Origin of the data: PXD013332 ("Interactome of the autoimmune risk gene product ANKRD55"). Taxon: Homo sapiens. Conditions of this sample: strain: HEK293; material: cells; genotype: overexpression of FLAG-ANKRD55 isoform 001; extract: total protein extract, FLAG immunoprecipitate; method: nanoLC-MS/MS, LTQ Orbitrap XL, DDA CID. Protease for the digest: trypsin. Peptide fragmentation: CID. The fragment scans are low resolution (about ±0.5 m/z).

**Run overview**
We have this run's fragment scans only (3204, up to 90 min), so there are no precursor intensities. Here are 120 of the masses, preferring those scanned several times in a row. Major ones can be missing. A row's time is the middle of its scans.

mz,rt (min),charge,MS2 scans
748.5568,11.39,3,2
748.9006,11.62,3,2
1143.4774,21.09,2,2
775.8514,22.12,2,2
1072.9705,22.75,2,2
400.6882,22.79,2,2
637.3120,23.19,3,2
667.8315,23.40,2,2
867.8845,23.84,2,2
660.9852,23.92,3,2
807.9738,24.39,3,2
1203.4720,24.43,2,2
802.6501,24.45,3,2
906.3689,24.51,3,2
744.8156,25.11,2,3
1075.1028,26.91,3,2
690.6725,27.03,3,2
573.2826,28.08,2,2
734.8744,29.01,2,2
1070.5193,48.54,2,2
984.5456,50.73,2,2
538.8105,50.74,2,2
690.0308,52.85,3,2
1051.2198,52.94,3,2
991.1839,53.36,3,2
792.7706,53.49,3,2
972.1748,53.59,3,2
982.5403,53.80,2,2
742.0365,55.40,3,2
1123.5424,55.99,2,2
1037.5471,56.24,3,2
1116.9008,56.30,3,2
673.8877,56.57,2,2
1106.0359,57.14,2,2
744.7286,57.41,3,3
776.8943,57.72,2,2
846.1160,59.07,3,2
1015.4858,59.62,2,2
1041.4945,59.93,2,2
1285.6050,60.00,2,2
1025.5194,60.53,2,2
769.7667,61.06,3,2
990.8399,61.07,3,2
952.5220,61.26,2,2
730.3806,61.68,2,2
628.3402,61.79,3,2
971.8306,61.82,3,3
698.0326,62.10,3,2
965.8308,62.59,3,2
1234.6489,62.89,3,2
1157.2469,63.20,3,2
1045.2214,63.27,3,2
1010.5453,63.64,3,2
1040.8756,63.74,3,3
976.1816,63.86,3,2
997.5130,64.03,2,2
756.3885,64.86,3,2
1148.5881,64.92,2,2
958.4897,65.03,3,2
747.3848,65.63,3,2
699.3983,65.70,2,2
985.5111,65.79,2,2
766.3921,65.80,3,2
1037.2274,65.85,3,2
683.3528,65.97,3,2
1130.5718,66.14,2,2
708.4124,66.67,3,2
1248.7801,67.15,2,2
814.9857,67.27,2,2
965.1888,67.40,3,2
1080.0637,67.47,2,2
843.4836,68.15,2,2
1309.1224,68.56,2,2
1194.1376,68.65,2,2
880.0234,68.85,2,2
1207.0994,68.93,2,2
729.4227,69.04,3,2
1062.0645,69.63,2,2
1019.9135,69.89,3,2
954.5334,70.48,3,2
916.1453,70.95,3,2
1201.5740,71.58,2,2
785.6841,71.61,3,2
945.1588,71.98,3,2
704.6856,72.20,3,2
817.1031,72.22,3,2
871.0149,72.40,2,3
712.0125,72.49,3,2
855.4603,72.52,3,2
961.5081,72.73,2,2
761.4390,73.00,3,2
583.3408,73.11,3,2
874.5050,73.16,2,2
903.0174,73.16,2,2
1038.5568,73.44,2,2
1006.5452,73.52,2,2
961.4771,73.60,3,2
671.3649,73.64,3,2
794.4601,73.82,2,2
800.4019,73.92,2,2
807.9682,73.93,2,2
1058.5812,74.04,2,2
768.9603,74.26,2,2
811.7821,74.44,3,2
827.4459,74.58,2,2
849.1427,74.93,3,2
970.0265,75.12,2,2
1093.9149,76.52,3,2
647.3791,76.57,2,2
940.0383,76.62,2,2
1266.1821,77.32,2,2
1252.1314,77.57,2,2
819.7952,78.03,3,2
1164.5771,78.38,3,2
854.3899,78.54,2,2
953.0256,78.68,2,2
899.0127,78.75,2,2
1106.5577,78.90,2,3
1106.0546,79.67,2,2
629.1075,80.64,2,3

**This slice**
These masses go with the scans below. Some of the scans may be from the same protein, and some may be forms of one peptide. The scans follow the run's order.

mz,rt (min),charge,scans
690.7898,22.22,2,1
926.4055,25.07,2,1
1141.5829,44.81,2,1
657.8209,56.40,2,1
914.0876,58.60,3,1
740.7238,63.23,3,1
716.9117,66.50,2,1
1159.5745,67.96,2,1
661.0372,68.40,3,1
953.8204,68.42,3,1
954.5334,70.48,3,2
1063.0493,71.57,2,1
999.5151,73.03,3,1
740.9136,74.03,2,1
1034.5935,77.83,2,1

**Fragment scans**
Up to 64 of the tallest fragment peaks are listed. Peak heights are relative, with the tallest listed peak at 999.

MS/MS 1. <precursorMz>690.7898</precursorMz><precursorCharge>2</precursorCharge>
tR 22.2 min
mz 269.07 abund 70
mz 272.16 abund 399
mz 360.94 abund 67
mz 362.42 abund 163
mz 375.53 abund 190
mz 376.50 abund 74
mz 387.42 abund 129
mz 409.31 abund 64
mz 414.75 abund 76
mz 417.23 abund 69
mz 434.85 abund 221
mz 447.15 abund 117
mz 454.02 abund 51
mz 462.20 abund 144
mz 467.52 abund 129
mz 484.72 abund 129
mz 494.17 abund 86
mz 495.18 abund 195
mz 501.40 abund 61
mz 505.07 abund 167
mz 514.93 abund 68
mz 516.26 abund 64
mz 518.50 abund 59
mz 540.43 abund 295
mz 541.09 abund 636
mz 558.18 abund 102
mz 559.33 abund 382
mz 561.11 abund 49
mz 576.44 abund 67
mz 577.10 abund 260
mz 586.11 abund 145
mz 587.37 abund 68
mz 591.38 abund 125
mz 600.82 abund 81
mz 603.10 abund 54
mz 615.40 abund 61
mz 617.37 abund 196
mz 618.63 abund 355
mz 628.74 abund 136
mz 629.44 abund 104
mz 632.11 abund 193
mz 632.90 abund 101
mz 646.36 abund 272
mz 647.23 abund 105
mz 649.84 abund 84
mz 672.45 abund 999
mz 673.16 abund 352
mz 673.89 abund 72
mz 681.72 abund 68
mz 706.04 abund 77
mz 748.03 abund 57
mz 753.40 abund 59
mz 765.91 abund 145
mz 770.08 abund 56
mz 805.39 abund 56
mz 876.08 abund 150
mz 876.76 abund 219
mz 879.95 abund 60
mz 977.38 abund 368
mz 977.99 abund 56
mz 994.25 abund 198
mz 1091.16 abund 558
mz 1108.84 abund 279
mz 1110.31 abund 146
Peak annotations:
272.16	y2
505.07	b4
541.09	y6-NH3
558.18	y6
681.72	p-H2O 2+
748.03	b7-H2O
805.39	b8-H2O
876.08	y10
977.38	y11
994.25	b11
1091.16	b12-H2O
Top candidate: [Acetyl]-M[Oxidation]DVTSSSGGGGDPR (0.99)
From: C-Maf-inducing protein (CMIP, Q8IY22)

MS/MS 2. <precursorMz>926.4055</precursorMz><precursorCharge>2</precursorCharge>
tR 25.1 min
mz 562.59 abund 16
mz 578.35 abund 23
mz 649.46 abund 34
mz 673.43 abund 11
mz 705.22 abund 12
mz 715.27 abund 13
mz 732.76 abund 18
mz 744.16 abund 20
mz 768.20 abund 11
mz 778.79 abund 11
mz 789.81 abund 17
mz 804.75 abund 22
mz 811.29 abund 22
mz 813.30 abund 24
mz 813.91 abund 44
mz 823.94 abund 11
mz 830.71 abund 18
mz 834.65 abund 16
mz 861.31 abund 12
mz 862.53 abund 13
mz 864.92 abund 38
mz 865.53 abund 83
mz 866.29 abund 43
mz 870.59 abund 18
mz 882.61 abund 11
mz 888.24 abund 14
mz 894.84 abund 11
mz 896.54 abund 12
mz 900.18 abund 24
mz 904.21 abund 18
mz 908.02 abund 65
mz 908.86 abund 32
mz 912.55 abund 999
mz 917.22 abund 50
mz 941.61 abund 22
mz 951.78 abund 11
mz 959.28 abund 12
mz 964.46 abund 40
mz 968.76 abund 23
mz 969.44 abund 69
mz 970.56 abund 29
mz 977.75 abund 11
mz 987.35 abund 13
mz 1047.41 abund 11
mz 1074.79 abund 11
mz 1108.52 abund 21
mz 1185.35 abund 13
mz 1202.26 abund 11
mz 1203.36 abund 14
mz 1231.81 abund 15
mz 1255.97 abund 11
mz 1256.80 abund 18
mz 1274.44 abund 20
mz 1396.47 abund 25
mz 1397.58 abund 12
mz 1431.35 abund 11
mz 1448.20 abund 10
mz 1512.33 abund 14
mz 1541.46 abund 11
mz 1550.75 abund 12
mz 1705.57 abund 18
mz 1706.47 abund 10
Peak annotations:
578.35	y5
649.46	y6
744.16	b6
813.30	y15 2+
865.53	y8
964.46	y9
969.44	b9-H2O
970.56	b9-H2O isotope
1108.52	y11
1396.47	y13
1397.58	y13 isotope
Top candidate: LINDC[Trioxidation]HGSVSEASSEQK (0.85); something else (0.15)
From: Lipopolysaccharide-responsive and beige-like anchor protein (LRBA, P50851)

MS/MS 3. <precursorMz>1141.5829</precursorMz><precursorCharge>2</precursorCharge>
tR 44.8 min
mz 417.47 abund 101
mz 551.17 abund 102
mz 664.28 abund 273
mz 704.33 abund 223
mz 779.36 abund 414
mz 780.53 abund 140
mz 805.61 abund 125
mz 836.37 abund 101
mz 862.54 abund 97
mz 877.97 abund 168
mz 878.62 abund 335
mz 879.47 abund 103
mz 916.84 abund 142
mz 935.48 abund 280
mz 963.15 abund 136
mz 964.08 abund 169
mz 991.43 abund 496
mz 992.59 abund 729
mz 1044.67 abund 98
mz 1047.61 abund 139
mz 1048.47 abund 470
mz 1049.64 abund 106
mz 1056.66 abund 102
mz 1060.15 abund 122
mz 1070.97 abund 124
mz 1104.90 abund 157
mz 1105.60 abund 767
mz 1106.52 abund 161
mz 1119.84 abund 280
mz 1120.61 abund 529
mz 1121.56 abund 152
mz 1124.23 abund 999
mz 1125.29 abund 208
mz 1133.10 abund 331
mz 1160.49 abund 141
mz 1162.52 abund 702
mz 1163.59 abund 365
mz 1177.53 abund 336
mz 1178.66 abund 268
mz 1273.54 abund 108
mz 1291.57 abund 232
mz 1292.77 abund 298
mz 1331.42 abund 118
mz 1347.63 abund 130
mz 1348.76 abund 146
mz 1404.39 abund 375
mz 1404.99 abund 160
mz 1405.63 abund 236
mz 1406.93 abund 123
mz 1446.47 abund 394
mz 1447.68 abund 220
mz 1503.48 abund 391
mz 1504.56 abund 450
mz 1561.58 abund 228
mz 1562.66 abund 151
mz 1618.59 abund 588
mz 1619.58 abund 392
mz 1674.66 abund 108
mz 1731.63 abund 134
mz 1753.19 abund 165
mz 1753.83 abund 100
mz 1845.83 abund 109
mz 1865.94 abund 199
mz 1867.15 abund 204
Peak annotations:
779.36	y7
780.53	y7 isotope
836.37	y8
878.62	b8
879.47	b8 isotope
991.43	b9
1160.49	y12-H2O
1273.54	y13-H2O
1291.57	y13
1404.39	y14
1446.47	b14
1503.48	b15
1504.56	b15 isotope
Top candidate: M[Oxidation]HPLPGTQLLDVAGGTGDIAFR (0.90)
From: 2-methoxy-6-polyprenyl-1,4-benzoquinol methylase, mitochondrial (COQ5, Q5HYK3)

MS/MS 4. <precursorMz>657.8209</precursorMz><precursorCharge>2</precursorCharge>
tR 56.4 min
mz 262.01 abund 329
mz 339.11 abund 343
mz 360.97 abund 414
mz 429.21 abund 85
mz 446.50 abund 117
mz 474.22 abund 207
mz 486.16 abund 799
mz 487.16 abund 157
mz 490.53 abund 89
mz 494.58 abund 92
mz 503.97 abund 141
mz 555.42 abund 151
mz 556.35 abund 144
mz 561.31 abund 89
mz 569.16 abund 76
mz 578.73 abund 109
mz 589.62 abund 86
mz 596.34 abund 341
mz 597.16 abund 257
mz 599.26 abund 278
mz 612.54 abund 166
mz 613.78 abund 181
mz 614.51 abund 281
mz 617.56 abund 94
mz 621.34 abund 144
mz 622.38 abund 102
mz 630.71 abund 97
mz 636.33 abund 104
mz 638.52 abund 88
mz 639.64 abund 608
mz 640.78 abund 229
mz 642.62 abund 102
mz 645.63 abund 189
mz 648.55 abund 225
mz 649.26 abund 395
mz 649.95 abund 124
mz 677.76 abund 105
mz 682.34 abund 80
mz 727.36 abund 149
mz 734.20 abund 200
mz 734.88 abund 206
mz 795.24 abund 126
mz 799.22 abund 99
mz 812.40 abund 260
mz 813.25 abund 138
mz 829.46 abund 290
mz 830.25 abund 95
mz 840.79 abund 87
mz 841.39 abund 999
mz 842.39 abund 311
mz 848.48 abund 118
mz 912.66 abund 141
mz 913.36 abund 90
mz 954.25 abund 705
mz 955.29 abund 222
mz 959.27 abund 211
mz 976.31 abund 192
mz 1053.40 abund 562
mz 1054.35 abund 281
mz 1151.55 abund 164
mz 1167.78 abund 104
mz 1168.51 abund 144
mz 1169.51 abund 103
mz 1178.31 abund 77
Peak annotations:
262.01	y2
486.16	y4 or b4
569.16	b5-H2O
599.26	y5
812.40	b7-NH3 or y7-NH3
829.46	y7 or b7
913.36	y8-NH3
1053.40	b9
1054.35	b9 isotope
1168.51	b10
Top candidate: QQQTTEIHSDK (0.90)
From: Tubulin polyglutamylase TTLL5 (TTLL5, Q6EMB2)

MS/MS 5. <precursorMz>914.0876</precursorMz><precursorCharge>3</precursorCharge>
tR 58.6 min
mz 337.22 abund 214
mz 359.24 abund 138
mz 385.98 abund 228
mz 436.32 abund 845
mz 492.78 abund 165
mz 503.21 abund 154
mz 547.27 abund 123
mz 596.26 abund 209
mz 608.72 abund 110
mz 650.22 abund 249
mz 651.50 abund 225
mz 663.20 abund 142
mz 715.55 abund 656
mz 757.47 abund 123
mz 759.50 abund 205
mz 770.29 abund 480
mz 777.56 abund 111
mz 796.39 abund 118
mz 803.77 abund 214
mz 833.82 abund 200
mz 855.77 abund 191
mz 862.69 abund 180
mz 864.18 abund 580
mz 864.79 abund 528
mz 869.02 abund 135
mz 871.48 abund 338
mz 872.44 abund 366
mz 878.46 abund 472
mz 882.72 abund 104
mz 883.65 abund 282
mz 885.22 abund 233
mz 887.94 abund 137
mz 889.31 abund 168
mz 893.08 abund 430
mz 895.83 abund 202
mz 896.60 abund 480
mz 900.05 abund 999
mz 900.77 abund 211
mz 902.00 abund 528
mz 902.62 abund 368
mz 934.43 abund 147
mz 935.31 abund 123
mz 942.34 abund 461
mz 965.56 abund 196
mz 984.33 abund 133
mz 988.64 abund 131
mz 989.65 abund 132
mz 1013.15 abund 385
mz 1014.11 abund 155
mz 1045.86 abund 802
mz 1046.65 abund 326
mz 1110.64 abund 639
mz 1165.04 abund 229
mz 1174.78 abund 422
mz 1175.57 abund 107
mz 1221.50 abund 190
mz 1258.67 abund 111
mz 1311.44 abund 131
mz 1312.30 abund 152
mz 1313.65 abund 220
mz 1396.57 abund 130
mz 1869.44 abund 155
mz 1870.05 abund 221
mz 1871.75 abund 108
Peak annotations:
337.22	y5 2+
385.98	y6 2+
436.32	y7 2+
492.78	y8 2+
503.21	b5-H2O
650.22	b6
715.55	y12 2+
770.29	y6
796.39	b7-NH3
864.18	y14 2+
871.48	y7
900.05	y15 2+
942.34	b8
984.33	y8
1013.15	b9
1014.11	b9 isotope
1045.86	y17 2+
1110.64	y18 2+
1174.78	y19 2+
1311.44	b11
Top candidate: FGSTQEYEAC[Trioxidation]FGQFILTPHIM[Oxidation]TR (0.40); something else (0.60)
From: Multifunctional protein CAD (CAD, P27708), if the peptide is right

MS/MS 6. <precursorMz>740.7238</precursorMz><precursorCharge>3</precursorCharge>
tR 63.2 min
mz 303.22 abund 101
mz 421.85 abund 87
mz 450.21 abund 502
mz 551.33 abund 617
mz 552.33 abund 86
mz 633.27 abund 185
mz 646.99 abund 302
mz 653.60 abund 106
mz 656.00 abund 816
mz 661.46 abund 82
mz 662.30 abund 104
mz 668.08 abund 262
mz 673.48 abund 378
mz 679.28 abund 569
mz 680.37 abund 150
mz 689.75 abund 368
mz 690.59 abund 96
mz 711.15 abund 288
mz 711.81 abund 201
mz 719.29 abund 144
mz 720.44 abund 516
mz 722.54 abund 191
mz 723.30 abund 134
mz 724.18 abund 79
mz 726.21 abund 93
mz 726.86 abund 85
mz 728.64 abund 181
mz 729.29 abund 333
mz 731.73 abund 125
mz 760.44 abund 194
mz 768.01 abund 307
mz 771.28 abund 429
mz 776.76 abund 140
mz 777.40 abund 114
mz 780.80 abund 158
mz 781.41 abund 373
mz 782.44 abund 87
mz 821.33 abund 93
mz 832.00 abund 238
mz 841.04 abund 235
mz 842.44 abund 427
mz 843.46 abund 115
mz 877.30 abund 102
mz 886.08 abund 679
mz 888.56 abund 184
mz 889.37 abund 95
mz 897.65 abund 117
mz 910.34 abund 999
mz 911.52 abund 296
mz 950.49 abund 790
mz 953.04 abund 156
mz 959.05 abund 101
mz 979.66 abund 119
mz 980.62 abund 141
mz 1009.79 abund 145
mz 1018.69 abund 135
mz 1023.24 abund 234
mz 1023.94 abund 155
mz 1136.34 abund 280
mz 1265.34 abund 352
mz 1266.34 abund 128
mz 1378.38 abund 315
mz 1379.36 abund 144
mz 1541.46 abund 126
Peak annotations:
303.22	y2
421.85	y6 2+
450.21	y3
551.33	y4
552.33	y4 isotope
633.27	b11 2+
656.00	y10 2+
662.30	y5-NH3
679.28	y5
680.37	y5 isotope
689.75	b12 2+
720.44	y11 2+
771.28	b13 2+
776.76	y12 2+
781.41	b7
782.44	b7 isotope
832.00	y13-H2O 2+
841.04	y13 2+
842.44	y6
843.46	y6 isotope
886.08	b15 2+
888.56	y14-H2O 2+
897.65	y14 2+
910.34	b8
911.52	b8 isotope
950.49	b16-H2O 2+
953.04	y15-H2O 2+
1018.69	y16 2+
1023.94	b17 2+
1136.34	b10
1265.34	b11
1266.34	b11 isotope
1378.38	b12
1379.36	b12 isotope
Top candidate: ALLELQLEPEELYQTFQR (0.99)
From: Elongation factor 2 (EEF2, P13639)

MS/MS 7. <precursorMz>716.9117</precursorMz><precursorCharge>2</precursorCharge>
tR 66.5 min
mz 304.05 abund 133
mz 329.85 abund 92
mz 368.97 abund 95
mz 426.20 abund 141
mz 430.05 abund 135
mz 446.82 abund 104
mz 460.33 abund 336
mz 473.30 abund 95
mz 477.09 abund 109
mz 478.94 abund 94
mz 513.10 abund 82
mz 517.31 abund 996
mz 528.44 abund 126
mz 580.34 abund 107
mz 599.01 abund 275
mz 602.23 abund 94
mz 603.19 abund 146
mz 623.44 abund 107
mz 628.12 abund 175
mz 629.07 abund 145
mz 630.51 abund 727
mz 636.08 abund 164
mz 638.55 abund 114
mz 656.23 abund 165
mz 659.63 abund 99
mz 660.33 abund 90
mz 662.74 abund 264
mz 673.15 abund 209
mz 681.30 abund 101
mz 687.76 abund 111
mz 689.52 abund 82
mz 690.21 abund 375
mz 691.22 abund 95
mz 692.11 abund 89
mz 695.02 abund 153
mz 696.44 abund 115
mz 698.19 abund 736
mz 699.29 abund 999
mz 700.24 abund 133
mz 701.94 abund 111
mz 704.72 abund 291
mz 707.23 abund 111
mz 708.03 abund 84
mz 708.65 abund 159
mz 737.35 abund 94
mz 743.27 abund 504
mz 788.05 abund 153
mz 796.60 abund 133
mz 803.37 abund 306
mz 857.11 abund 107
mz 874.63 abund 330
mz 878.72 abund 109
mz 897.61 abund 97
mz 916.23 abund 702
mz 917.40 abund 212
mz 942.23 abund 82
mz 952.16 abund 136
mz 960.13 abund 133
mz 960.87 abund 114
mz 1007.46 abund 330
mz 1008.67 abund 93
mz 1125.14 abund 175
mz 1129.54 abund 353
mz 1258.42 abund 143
Peak annotations:
304.05	y2
426.20	b4
460.33	y4
517.31	y5
630.51	y6
690.21	b6
691.22	b6 isotope
743.27	y7
803.37	b7
916.23	b8
917.40	b8 isotope
1007.46	y9
1129.54	b11
1258.42	b12
Top candidate: KAILC[Trioxidation]LLLGGVER (0.85); something else (0.15)
From: DNA replication licensing factor MCM3 (MCM3, P25205)

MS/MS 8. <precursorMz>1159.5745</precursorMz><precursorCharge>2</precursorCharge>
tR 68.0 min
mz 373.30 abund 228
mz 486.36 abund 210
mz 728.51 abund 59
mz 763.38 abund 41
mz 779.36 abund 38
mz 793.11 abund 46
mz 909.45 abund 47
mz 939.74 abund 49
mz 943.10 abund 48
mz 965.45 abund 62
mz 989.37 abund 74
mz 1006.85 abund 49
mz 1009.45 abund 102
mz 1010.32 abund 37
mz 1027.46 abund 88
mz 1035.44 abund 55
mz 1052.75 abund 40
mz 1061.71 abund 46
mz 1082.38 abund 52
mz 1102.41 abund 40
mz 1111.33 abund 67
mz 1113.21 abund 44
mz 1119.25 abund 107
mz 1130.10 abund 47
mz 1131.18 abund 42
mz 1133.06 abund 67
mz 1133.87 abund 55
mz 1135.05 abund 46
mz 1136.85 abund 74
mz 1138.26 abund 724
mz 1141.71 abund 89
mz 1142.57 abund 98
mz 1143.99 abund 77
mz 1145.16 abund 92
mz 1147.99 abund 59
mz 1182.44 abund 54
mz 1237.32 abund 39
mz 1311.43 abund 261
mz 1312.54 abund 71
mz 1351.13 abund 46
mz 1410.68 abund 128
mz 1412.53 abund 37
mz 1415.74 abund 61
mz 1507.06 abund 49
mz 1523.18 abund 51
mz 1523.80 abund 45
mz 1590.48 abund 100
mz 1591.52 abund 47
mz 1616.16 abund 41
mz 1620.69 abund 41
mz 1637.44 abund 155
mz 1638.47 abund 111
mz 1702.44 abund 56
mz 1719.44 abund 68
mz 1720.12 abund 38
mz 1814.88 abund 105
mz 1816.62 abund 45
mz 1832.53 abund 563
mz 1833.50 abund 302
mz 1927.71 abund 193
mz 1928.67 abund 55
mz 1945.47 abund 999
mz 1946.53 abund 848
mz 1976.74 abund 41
Peak annotations:
373.30	y3
486.36	y4
989.37	b9-H2O
1035.44	y8
1119.25	b10-NH3
1182.44	y9
1311.43	y10
1312.54	y10 isotope
1410.68	y11
1590.48	b13
1591.52	b13 isotope
1620.69	y13-NH3
1637.44	y13
1638.47	y13 isotope
1702.44	b14-NH3
1719.44	b14
1814.88	b15-H2O
1832.53	b15
1833.50	b15 isotope
1927.71	b16-H2O
1945.47	b16
1946.53	b16 isotope
Top candidate: DFSAFINLVEFC[Trioxidation]REILPEK (0.85); something else (0.15)
From: DNA-dependent protein kinase catalytic subunit (PRKDC, P78527)

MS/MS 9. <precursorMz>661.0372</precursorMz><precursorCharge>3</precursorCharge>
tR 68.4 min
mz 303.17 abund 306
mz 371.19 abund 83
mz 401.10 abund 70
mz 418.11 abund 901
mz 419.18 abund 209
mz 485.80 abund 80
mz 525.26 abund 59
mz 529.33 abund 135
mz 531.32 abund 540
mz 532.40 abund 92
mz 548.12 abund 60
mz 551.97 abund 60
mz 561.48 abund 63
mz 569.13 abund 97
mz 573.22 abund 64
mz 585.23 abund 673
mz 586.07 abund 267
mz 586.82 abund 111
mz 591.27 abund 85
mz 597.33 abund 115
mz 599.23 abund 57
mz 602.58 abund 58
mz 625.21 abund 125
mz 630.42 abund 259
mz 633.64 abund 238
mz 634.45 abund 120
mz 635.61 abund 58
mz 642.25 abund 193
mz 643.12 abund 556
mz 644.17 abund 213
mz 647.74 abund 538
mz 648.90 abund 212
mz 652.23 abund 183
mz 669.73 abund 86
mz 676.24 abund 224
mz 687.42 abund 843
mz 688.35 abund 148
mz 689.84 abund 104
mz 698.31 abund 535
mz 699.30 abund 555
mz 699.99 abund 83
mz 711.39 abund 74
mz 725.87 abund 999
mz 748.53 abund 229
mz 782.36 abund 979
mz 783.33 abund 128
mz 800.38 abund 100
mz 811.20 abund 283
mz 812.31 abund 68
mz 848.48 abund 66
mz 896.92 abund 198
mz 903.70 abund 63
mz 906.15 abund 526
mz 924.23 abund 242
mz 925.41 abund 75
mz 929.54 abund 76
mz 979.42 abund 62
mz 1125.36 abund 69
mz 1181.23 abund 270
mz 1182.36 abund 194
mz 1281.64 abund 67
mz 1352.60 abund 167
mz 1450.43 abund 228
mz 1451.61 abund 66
Peak annotations:
303.17	y2
418.11	y3
419.18	y3 isotope
529.33	y9 2+
531.32	y4
532.40	y4 isotope
585.23	b6
591.27	b11 2+
630.42	y5
642.25	y11 2+
647.74	b12 2+
676.24	b13 2+
687.42	y6
688.35	y6 isotope
689.84	y12-H2O 2+
698.31	b7
699.30	y12 2+
725.87	b14 2+
748.53	y13 2+
782.36	b15 2+
800.38	y7
811.20	b8
812.31	b8 isotope
848.48	y15 2+
896.92	y16-H2O 2+
906.15	y16 2+
929.54	y8
Top candidate: AVDEAVILLQEIGVLDQR (0.99)
From: ATP-dependent RNA helicase DHX30 (DHX30, Q7L2E3)

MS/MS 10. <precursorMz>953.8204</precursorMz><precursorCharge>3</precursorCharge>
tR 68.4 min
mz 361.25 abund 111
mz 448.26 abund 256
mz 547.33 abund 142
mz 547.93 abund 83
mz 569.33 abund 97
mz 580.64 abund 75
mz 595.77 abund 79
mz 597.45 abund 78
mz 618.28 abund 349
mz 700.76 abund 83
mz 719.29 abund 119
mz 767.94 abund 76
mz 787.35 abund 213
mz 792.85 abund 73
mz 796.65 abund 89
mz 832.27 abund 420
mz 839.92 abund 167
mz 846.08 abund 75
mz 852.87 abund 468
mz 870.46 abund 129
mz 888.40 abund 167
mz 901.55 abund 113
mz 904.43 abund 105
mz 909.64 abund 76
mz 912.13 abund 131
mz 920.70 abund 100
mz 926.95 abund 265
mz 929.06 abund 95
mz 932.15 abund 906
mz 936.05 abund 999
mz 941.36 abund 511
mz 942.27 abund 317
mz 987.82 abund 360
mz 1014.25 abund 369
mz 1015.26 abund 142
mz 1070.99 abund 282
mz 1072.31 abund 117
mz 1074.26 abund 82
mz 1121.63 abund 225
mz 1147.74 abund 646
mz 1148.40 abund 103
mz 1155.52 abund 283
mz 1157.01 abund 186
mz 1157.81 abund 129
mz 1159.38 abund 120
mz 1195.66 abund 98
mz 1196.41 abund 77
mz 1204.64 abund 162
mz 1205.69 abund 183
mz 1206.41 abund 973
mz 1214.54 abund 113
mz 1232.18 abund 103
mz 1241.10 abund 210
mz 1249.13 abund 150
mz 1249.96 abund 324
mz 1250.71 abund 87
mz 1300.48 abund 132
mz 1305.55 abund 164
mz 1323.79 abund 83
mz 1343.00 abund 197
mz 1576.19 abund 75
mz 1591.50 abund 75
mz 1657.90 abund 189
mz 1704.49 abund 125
Peak annotations:
361.25	y3
448.26	y4
547.33	y5
618.28	y6
719.29	y7
787.35	b15-H2O 2+
796.65	b15 2+
832.27	y8
852.87	b16 2+
901.55	b17 2+
1014.25	b19 2+
1070.99	b20 2+
1121.63	b21 2+
1155.52	y11
1157.01	b22 2+
1195.66	y23-H2O 2+
1196.41	b12-H2O
1204.64	y23 2+
1206.41	b23 2+
1214.54	b12
1241.10	b24-H2O 2+
1249.96	b24 2+
1305.55	b25-H2O 2+
1343.00	b26 2+
1591.50	b15
Top candidate: C[Trioxidation]GSRPPPGFPGLETM[Oxidation]LPLLLTAVSEGR (0.35); something else (0.65)
From: Multifunctional protein CAD (CAD, P27708), if the peptide is right

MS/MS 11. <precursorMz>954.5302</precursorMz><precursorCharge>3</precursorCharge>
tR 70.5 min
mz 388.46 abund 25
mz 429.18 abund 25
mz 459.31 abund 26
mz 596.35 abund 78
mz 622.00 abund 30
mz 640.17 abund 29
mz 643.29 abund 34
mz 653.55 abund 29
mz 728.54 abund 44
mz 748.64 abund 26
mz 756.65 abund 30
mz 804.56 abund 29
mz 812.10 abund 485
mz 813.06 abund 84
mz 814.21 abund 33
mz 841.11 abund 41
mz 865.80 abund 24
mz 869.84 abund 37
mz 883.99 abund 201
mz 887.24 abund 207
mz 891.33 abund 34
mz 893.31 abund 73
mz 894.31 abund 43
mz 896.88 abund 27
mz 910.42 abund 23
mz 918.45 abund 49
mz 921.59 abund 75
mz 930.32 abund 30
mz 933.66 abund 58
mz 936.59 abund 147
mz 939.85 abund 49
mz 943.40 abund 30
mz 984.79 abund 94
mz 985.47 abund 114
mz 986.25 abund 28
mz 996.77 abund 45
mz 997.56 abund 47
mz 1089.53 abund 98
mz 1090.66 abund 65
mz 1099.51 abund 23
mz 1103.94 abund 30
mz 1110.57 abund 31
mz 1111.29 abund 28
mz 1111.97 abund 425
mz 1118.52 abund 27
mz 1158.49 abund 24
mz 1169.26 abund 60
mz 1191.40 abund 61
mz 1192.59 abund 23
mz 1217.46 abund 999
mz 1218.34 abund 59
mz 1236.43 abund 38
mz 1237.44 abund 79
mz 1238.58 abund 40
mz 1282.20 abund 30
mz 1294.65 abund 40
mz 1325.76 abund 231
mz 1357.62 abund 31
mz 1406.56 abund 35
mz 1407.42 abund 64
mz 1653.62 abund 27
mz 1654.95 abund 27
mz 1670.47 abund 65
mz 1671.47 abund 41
Peak annotations:
429.18	b4
459.31	y5
596.35	y12 2+
640.17	b6
643.29	y7
728.54	y14 2+
812.10	y23 3+
883.99	y25 3+
887.24	y17 2+
893.31	b8
894.31	b8 isotope
936.59	y18 2+
985.47	y19 2+
996.77	b18 2+
997.56	y10
1089.53	b10
1090.66	b10 isotope
1111.97	y21 2+
1217.46	y23 2+
1236.43	b11
1237.44	b23 2+
1406.56	b13
Top candidate: VLSEPNPRPVFGIC[Trioxidation]LGHQLLALAIGAK (0.85); something else (0.15)
From: Multifunctional protein CAD (CAD, P27708)

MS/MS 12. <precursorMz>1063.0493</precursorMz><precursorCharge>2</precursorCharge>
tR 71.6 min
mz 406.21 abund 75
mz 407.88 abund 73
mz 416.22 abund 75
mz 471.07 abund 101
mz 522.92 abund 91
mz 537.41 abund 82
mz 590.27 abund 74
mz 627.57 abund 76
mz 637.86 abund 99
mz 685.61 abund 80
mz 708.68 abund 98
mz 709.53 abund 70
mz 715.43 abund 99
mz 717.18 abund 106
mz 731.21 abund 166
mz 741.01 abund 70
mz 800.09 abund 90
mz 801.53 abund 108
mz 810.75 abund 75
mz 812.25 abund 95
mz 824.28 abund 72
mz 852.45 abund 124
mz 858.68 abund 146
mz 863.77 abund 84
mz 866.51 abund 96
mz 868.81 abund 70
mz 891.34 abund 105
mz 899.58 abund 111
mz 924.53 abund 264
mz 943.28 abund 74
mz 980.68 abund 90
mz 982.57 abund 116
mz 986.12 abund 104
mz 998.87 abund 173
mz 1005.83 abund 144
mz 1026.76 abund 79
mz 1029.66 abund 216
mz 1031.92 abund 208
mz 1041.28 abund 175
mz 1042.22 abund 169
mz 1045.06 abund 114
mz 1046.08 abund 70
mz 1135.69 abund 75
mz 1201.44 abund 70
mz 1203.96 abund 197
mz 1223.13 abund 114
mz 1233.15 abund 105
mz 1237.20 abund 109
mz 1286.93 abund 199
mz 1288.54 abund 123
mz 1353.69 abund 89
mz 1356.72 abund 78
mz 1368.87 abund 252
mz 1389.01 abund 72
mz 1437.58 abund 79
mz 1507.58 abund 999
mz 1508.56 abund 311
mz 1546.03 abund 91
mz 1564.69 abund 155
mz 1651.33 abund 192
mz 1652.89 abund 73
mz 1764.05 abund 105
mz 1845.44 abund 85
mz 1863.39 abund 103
Peak annotations:
590.27	a5
715.43	b6
810.75	y14 2+
866.51	y15-H2O 2+
924.53	y8
1201.44	b10
1288.54	b11
1507.58	y13
1508.56	y13 isotope
1564.69	b13
Top candidate: VM[Oxidation]EELPLM[Oxidation]LLSEFSLVDK (0.70); something else (0.30)
From: E3 ubiquitin-protein ligase RNF213 (RNF213, Q63HN8), if the peptide is right

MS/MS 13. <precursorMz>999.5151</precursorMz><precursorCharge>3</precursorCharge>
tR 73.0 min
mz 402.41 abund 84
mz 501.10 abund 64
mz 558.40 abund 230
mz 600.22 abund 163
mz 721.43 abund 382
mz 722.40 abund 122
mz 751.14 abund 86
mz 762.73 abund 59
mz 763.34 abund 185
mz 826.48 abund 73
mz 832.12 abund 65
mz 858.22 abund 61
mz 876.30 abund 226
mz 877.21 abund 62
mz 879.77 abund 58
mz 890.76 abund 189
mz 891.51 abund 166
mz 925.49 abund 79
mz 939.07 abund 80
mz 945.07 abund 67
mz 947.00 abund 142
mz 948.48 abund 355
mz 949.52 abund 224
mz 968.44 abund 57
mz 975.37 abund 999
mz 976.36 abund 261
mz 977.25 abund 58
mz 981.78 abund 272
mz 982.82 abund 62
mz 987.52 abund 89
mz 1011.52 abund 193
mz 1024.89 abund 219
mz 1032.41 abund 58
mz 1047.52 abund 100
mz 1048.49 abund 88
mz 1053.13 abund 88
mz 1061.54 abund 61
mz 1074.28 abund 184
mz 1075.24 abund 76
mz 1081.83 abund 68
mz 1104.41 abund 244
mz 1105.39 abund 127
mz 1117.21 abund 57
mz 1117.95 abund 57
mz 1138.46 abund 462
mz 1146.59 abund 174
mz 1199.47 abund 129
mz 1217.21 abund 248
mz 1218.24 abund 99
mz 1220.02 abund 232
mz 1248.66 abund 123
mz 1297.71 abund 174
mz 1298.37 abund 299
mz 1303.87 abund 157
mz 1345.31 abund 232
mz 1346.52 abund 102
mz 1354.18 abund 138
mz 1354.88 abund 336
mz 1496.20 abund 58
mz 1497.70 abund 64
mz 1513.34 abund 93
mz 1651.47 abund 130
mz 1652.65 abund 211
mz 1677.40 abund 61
Peak annotations:
402.41	y3
501.10	y4
558.40	y5
600.22	b5
721.43	y6
722.40	y6 isotope
751.14	y14 2+
763.34	b6
826.48	y15 2+
858.22	b7-H2O
876.30	b7
877.21	b7 isotope
890.76	y16 2+
891.51	y8
947.00	y17 2+
948.48	y9
949.52	y9 isotope
975.37	b8 or b16 2+
1011.52	y18 2+
1024.89	b17 2+
1047.52	y10
1081.83	b19 2+
1104.41	b9
1105.39	b9 isotope
1117.95	y20 2+
1138.46	b20 2+
1146.59	y11
1199.47	b10-H2O or y21 2+
1220.02	b21 2+
1248.66	b22 2+
1298.37	b23 2+
1354.88	b24 2+
Top candidate: LM[Oxidation]EPIYLVEIQC[Trioxidation]PEQVVGGIYGVLNR (0.90)
From: Elongation factor 2 (EEF2, P13639)

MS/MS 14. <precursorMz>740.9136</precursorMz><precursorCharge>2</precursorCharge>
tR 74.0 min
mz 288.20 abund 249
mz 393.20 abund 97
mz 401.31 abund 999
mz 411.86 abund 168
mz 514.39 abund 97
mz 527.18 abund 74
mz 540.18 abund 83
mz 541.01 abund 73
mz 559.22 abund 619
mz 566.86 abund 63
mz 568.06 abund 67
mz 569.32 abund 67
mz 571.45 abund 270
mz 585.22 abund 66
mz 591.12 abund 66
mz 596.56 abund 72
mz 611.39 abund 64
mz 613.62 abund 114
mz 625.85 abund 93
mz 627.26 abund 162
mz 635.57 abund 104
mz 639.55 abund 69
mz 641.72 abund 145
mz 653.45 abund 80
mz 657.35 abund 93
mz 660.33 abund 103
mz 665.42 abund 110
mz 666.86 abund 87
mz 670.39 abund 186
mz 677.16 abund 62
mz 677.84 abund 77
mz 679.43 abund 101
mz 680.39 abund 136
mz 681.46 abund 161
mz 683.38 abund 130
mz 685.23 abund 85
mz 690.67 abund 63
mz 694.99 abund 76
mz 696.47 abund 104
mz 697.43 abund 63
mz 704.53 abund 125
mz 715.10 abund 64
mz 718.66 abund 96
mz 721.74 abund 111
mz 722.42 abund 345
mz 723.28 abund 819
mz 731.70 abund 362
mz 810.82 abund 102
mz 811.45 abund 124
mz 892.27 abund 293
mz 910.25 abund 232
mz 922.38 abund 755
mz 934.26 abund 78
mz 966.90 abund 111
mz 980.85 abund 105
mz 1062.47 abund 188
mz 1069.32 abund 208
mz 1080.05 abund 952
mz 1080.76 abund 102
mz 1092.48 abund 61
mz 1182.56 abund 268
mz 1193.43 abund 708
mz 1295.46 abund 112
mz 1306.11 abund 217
Peak annotations:
288.20	y2
401.31	y3
514.39	y4
559.22	b6
571.45	y5
670.39	y6
731.70	p-H2O 2+
811.45	b8
892.27	b9-H2O
910.25	b9
922.38	y8
1062.47	b11-H2O
1069.32	y9
1182.56	y10
1193.43	b12
1295.46	y11
Top candidate: GGALLFC[Trioxidation]TVGILLR (0.90)
From: ATP-dependent RNA helicase DHX30 (DHX30, Q7L2E3)

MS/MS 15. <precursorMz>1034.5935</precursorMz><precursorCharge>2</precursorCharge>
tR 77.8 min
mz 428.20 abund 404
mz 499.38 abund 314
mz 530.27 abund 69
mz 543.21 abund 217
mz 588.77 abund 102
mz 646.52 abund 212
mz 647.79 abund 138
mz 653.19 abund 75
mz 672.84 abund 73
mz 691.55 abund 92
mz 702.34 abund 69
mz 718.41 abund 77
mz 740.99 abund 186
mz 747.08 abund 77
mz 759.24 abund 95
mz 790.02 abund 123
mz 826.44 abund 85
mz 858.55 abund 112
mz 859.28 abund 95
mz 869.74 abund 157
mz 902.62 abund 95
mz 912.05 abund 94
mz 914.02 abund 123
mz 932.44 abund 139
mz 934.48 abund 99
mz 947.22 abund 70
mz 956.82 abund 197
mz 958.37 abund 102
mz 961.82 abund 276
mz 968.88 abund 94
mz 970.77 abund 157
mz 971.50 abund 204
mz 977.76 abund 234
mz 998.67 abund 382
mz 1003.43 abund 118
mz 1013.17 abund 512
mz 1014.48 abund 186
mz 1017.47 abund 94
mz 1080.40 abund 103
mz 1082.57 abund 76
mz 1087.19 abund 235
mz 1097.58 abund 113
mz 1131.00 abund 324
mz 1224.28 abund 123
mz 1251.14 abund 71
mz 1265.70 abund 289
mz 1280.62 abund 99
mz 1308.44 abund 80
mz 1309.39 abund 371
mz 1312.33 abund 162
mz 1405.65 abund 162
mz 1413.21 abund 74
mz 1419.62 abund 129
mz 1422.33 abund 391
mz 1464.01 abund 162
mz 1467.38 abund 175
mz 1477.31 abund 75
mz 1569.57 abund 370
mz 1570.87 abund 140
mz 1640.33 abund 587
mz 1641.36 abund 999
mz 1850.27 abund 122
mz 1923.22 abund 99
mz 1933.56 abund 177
Peak annotations:
428.20	y4
499.38	y5
646.52	y6
759.24	y7
858.55	y8
971.50	y9
1080.40	b11-NH3
1082.57	y10-NH3
1097.58	b11
1309.39	b13
1405.65	b14-NH3
1569.57	b15
Top candidate: EVTGVVAALEQLVLM[Oxidation]APLAK (0.90)
From: E3 ubiquitin-protein ligase RNF10 (RNF10, Q8N5U6)

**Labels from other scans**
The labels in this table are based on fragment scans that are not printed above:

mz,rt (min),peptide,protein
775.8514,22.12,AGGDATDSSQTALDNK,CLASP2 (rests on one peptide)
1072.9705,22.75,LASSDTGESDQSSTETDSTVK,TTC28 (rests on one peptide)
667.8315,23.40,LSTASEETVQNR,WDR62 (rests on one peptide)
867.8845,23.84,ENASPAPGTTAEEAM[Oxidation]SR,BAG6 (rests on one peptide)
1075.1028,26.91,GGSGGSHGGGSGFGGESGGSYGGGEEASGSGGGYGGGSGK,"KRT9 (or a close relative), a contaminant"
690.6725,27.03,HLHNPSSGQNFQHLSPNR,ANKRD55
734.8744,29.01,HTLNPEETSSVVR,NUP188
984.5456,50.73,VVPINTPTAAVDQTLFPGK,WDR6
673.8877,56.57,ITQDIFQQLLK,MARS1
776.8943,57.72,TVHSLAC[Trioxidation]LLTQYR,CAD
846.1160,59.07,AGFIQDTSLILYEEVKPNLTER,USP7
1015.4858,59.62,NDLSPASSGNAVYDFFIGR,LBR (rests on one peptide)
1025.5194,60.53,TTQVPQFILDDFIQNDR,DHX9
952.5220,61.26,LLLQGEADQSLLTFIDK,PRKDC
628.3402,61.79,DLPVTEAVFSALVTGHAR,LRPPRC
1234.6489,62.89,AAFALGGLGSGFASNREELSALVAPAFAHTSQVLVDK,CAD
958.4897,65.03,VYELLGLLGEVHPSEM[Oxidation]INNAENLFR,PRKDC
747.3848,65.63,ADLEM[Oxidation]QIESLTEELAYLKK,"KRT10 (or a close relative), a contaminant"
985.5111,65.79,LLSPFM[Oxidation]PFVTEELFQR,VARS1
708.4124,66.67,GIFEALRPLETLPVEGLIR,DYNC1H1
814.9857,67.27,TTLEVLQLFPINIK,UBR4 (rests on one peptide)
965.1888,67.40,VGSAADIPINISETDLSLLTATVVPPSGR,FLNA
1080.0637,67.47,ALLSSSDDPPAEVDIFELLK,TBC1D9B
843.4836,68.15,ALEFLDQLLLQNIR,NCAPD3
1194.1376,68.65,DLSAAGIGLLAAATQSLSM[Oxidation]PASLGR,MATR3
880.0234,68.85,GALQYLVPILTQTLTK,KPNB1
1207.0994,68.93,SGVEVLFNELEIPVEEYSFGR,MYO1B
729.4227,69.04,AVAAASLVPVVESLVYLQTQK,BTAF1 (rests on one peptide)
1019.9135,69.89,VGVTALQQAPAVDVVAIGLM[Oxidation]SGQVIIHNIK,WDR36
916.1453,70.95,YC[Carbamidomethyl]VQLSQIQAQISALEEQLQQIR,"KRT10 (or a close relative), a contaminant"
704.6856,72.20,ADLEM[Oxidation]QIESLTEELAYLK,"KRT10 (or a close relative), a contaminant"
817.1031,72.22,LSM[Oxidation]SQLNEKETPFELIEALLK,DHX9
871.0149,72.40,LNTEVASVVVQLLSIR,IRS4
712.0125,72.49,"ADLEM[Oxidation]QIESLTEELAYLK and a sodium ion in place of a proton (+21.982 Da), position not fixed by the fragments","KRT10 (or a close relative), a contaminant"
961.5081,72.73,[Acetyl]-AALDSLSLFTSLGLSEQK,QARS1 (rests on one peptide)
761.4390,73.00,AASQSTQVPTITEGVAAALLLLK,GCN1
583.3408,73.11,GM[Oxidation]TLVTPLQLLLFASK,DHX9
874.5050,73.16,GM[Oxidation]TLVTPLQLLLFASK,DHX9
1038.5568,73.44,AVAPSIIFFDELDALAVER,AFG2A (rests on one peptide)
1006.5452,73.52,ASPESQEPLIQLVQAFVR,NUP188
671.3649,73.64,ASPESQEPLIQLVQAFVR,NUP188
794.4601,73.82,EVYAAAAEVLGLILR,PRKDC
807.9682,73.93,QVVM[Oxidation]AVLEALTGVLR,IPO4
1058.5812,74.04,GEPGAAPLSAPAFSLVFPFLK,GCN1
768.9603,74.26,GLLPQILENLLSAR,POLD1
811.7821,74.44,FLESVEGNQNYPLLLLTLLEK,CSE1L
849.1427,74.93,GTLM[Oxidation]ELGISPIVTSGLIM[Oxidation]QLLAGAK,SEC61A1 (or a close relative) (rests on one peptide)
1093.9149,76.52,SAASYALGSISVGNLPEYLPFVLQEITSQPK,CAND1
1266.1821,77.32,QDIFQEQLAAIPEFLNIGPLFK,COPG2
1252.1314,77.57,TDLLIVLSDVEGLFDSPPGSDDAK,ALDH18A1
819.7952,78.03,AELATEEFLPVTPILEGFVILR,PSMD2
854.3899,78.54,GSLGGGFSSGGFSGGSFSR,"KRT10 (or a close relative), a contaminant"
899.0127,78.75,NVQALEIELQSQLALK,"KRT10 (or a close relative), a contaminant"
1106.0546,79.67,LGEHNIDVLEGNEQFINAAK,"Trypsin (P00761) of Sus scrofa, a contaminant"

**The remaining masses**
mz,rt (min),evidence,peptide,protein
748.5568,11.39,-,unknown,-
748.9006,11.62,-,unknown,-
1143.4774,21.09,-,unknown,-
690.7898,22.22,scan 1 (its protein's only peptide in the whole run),[Acetyl]-M[Oxidation]DVTSSSGGGGDPR,CMIP (rests on one peptide)
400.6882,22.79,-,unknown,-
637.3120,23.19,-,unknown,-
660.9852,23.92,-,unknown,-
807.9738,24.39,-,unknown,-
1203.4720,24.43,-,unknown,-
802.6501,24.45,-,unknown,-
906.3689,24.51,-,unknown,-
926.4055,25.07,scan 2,LINDC[Trioxidation]HGSVSEASSEQK,LRBA
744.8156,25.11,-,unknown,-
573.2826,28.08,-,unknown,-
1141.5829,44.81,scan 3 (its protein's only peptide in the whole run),M[Oxidation]HPLPGTQLLDVAGGTGDIAFR,COQ5 (rests on one peptide)
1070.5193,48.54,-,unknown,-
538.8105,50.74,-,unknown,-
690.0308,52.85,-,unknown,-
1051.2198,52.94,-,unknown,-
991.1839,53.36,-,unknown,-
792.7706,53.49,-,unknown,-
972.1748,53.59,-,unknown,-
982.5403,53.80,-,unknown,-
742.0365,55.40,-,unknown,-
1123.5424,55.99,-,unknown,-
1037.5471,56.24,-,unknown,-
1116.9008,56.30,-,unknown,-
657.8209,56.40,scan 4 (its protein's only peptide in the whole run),QQQTTEIHSDK,TTLL5 (rests on one peptide)
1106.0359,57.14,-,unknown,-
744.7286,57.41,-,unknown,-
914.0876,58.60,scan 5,FGSTQEYEAC[Trioxidation]FGQFILTPHIM[Oxidation]TR (only a guess),"CAD, if the peptide is right"
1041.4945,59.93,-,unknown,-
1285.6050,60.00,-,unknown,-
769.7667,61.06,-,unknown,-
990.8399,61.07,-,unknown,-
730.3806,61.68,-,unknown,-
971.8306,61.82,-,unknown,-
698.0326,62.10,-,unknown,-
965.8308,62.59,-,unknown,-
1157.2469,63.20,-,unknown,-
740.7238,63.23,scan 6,ALLELQLEPEELYQTFQR,EEF2
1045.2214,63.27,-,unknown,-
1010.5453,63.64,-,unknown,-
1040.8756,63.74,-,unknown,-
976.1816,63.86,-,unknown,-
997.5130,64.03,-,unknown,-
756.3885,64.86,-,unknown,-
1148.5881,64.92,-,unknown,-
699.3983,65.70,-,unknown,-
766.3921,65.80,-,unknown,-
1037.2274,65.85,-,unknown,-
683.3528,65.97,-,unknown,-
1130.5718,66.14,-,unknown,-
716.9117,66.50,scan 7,KAILC[Trioxidation]LLLGGVER,MCM3
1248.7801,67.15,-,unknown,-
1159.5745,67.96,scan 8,DFSAFINLVEFC[Trioxidation]REILPEK,PRKDC
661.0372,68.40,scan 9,AVDEAVILLQEIGVLDQR,DHX30
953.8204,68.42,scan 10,C[Trioxidation]GSRPPPGFPGLETM[Oxidation]LPLLLTAVSEGR (only a guess),"CAD, if the peptide is right"
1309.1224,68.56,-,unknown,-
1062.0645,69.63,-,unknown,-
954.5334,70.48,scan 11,VLSEPNPRPVFGIC[Trioxidation]LGHQLLALAIGAK,CAD
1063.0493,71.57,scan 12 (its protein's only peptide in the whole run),VM[Oxidation]EELPLM[Oxidation]LLSEFSLVDK (uncertain),"RNF213, if the peptide is right (rests on one peptide)"
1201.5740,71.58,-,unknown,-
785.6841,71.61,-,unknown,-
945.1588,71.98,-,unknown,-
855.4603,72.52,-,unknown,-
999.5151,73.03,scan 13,LM[Oxidation]EPIYLVEIQC[Trioxidation]PEQVVGGIYGVLNR,EEF2
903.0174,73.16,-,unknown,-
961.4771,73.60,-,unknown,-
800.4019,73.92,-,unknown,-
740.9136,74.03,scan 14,GGALLFC[Trioxidation]TVGILLR,DHX30
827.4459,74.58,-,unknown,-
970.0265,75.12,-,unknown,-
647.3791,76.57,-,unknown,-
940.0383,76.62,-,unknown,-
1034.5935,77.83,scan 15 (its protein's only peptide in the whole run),EVTGVVAALEQLVLM[Oxidation]APLAK,RNF10 (rests on one peptide)
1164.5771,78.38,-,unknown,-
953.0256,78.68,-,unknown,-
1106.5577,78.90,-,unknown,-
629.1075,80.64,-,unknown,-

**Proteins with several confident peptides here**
- Scans 6 and 13: 2 peptides of Elongation factor 2 (EEF2, P13639). These scans cover residues 163-180 and 740-765 of its 858 residues.
- Scans 9 and 14: 2 peptides of ATP-dependent RNA helicase DHX30 (DHX30, Q7L2E3). These scans cover residues 529-542 and 847-864 of its 1194 residues.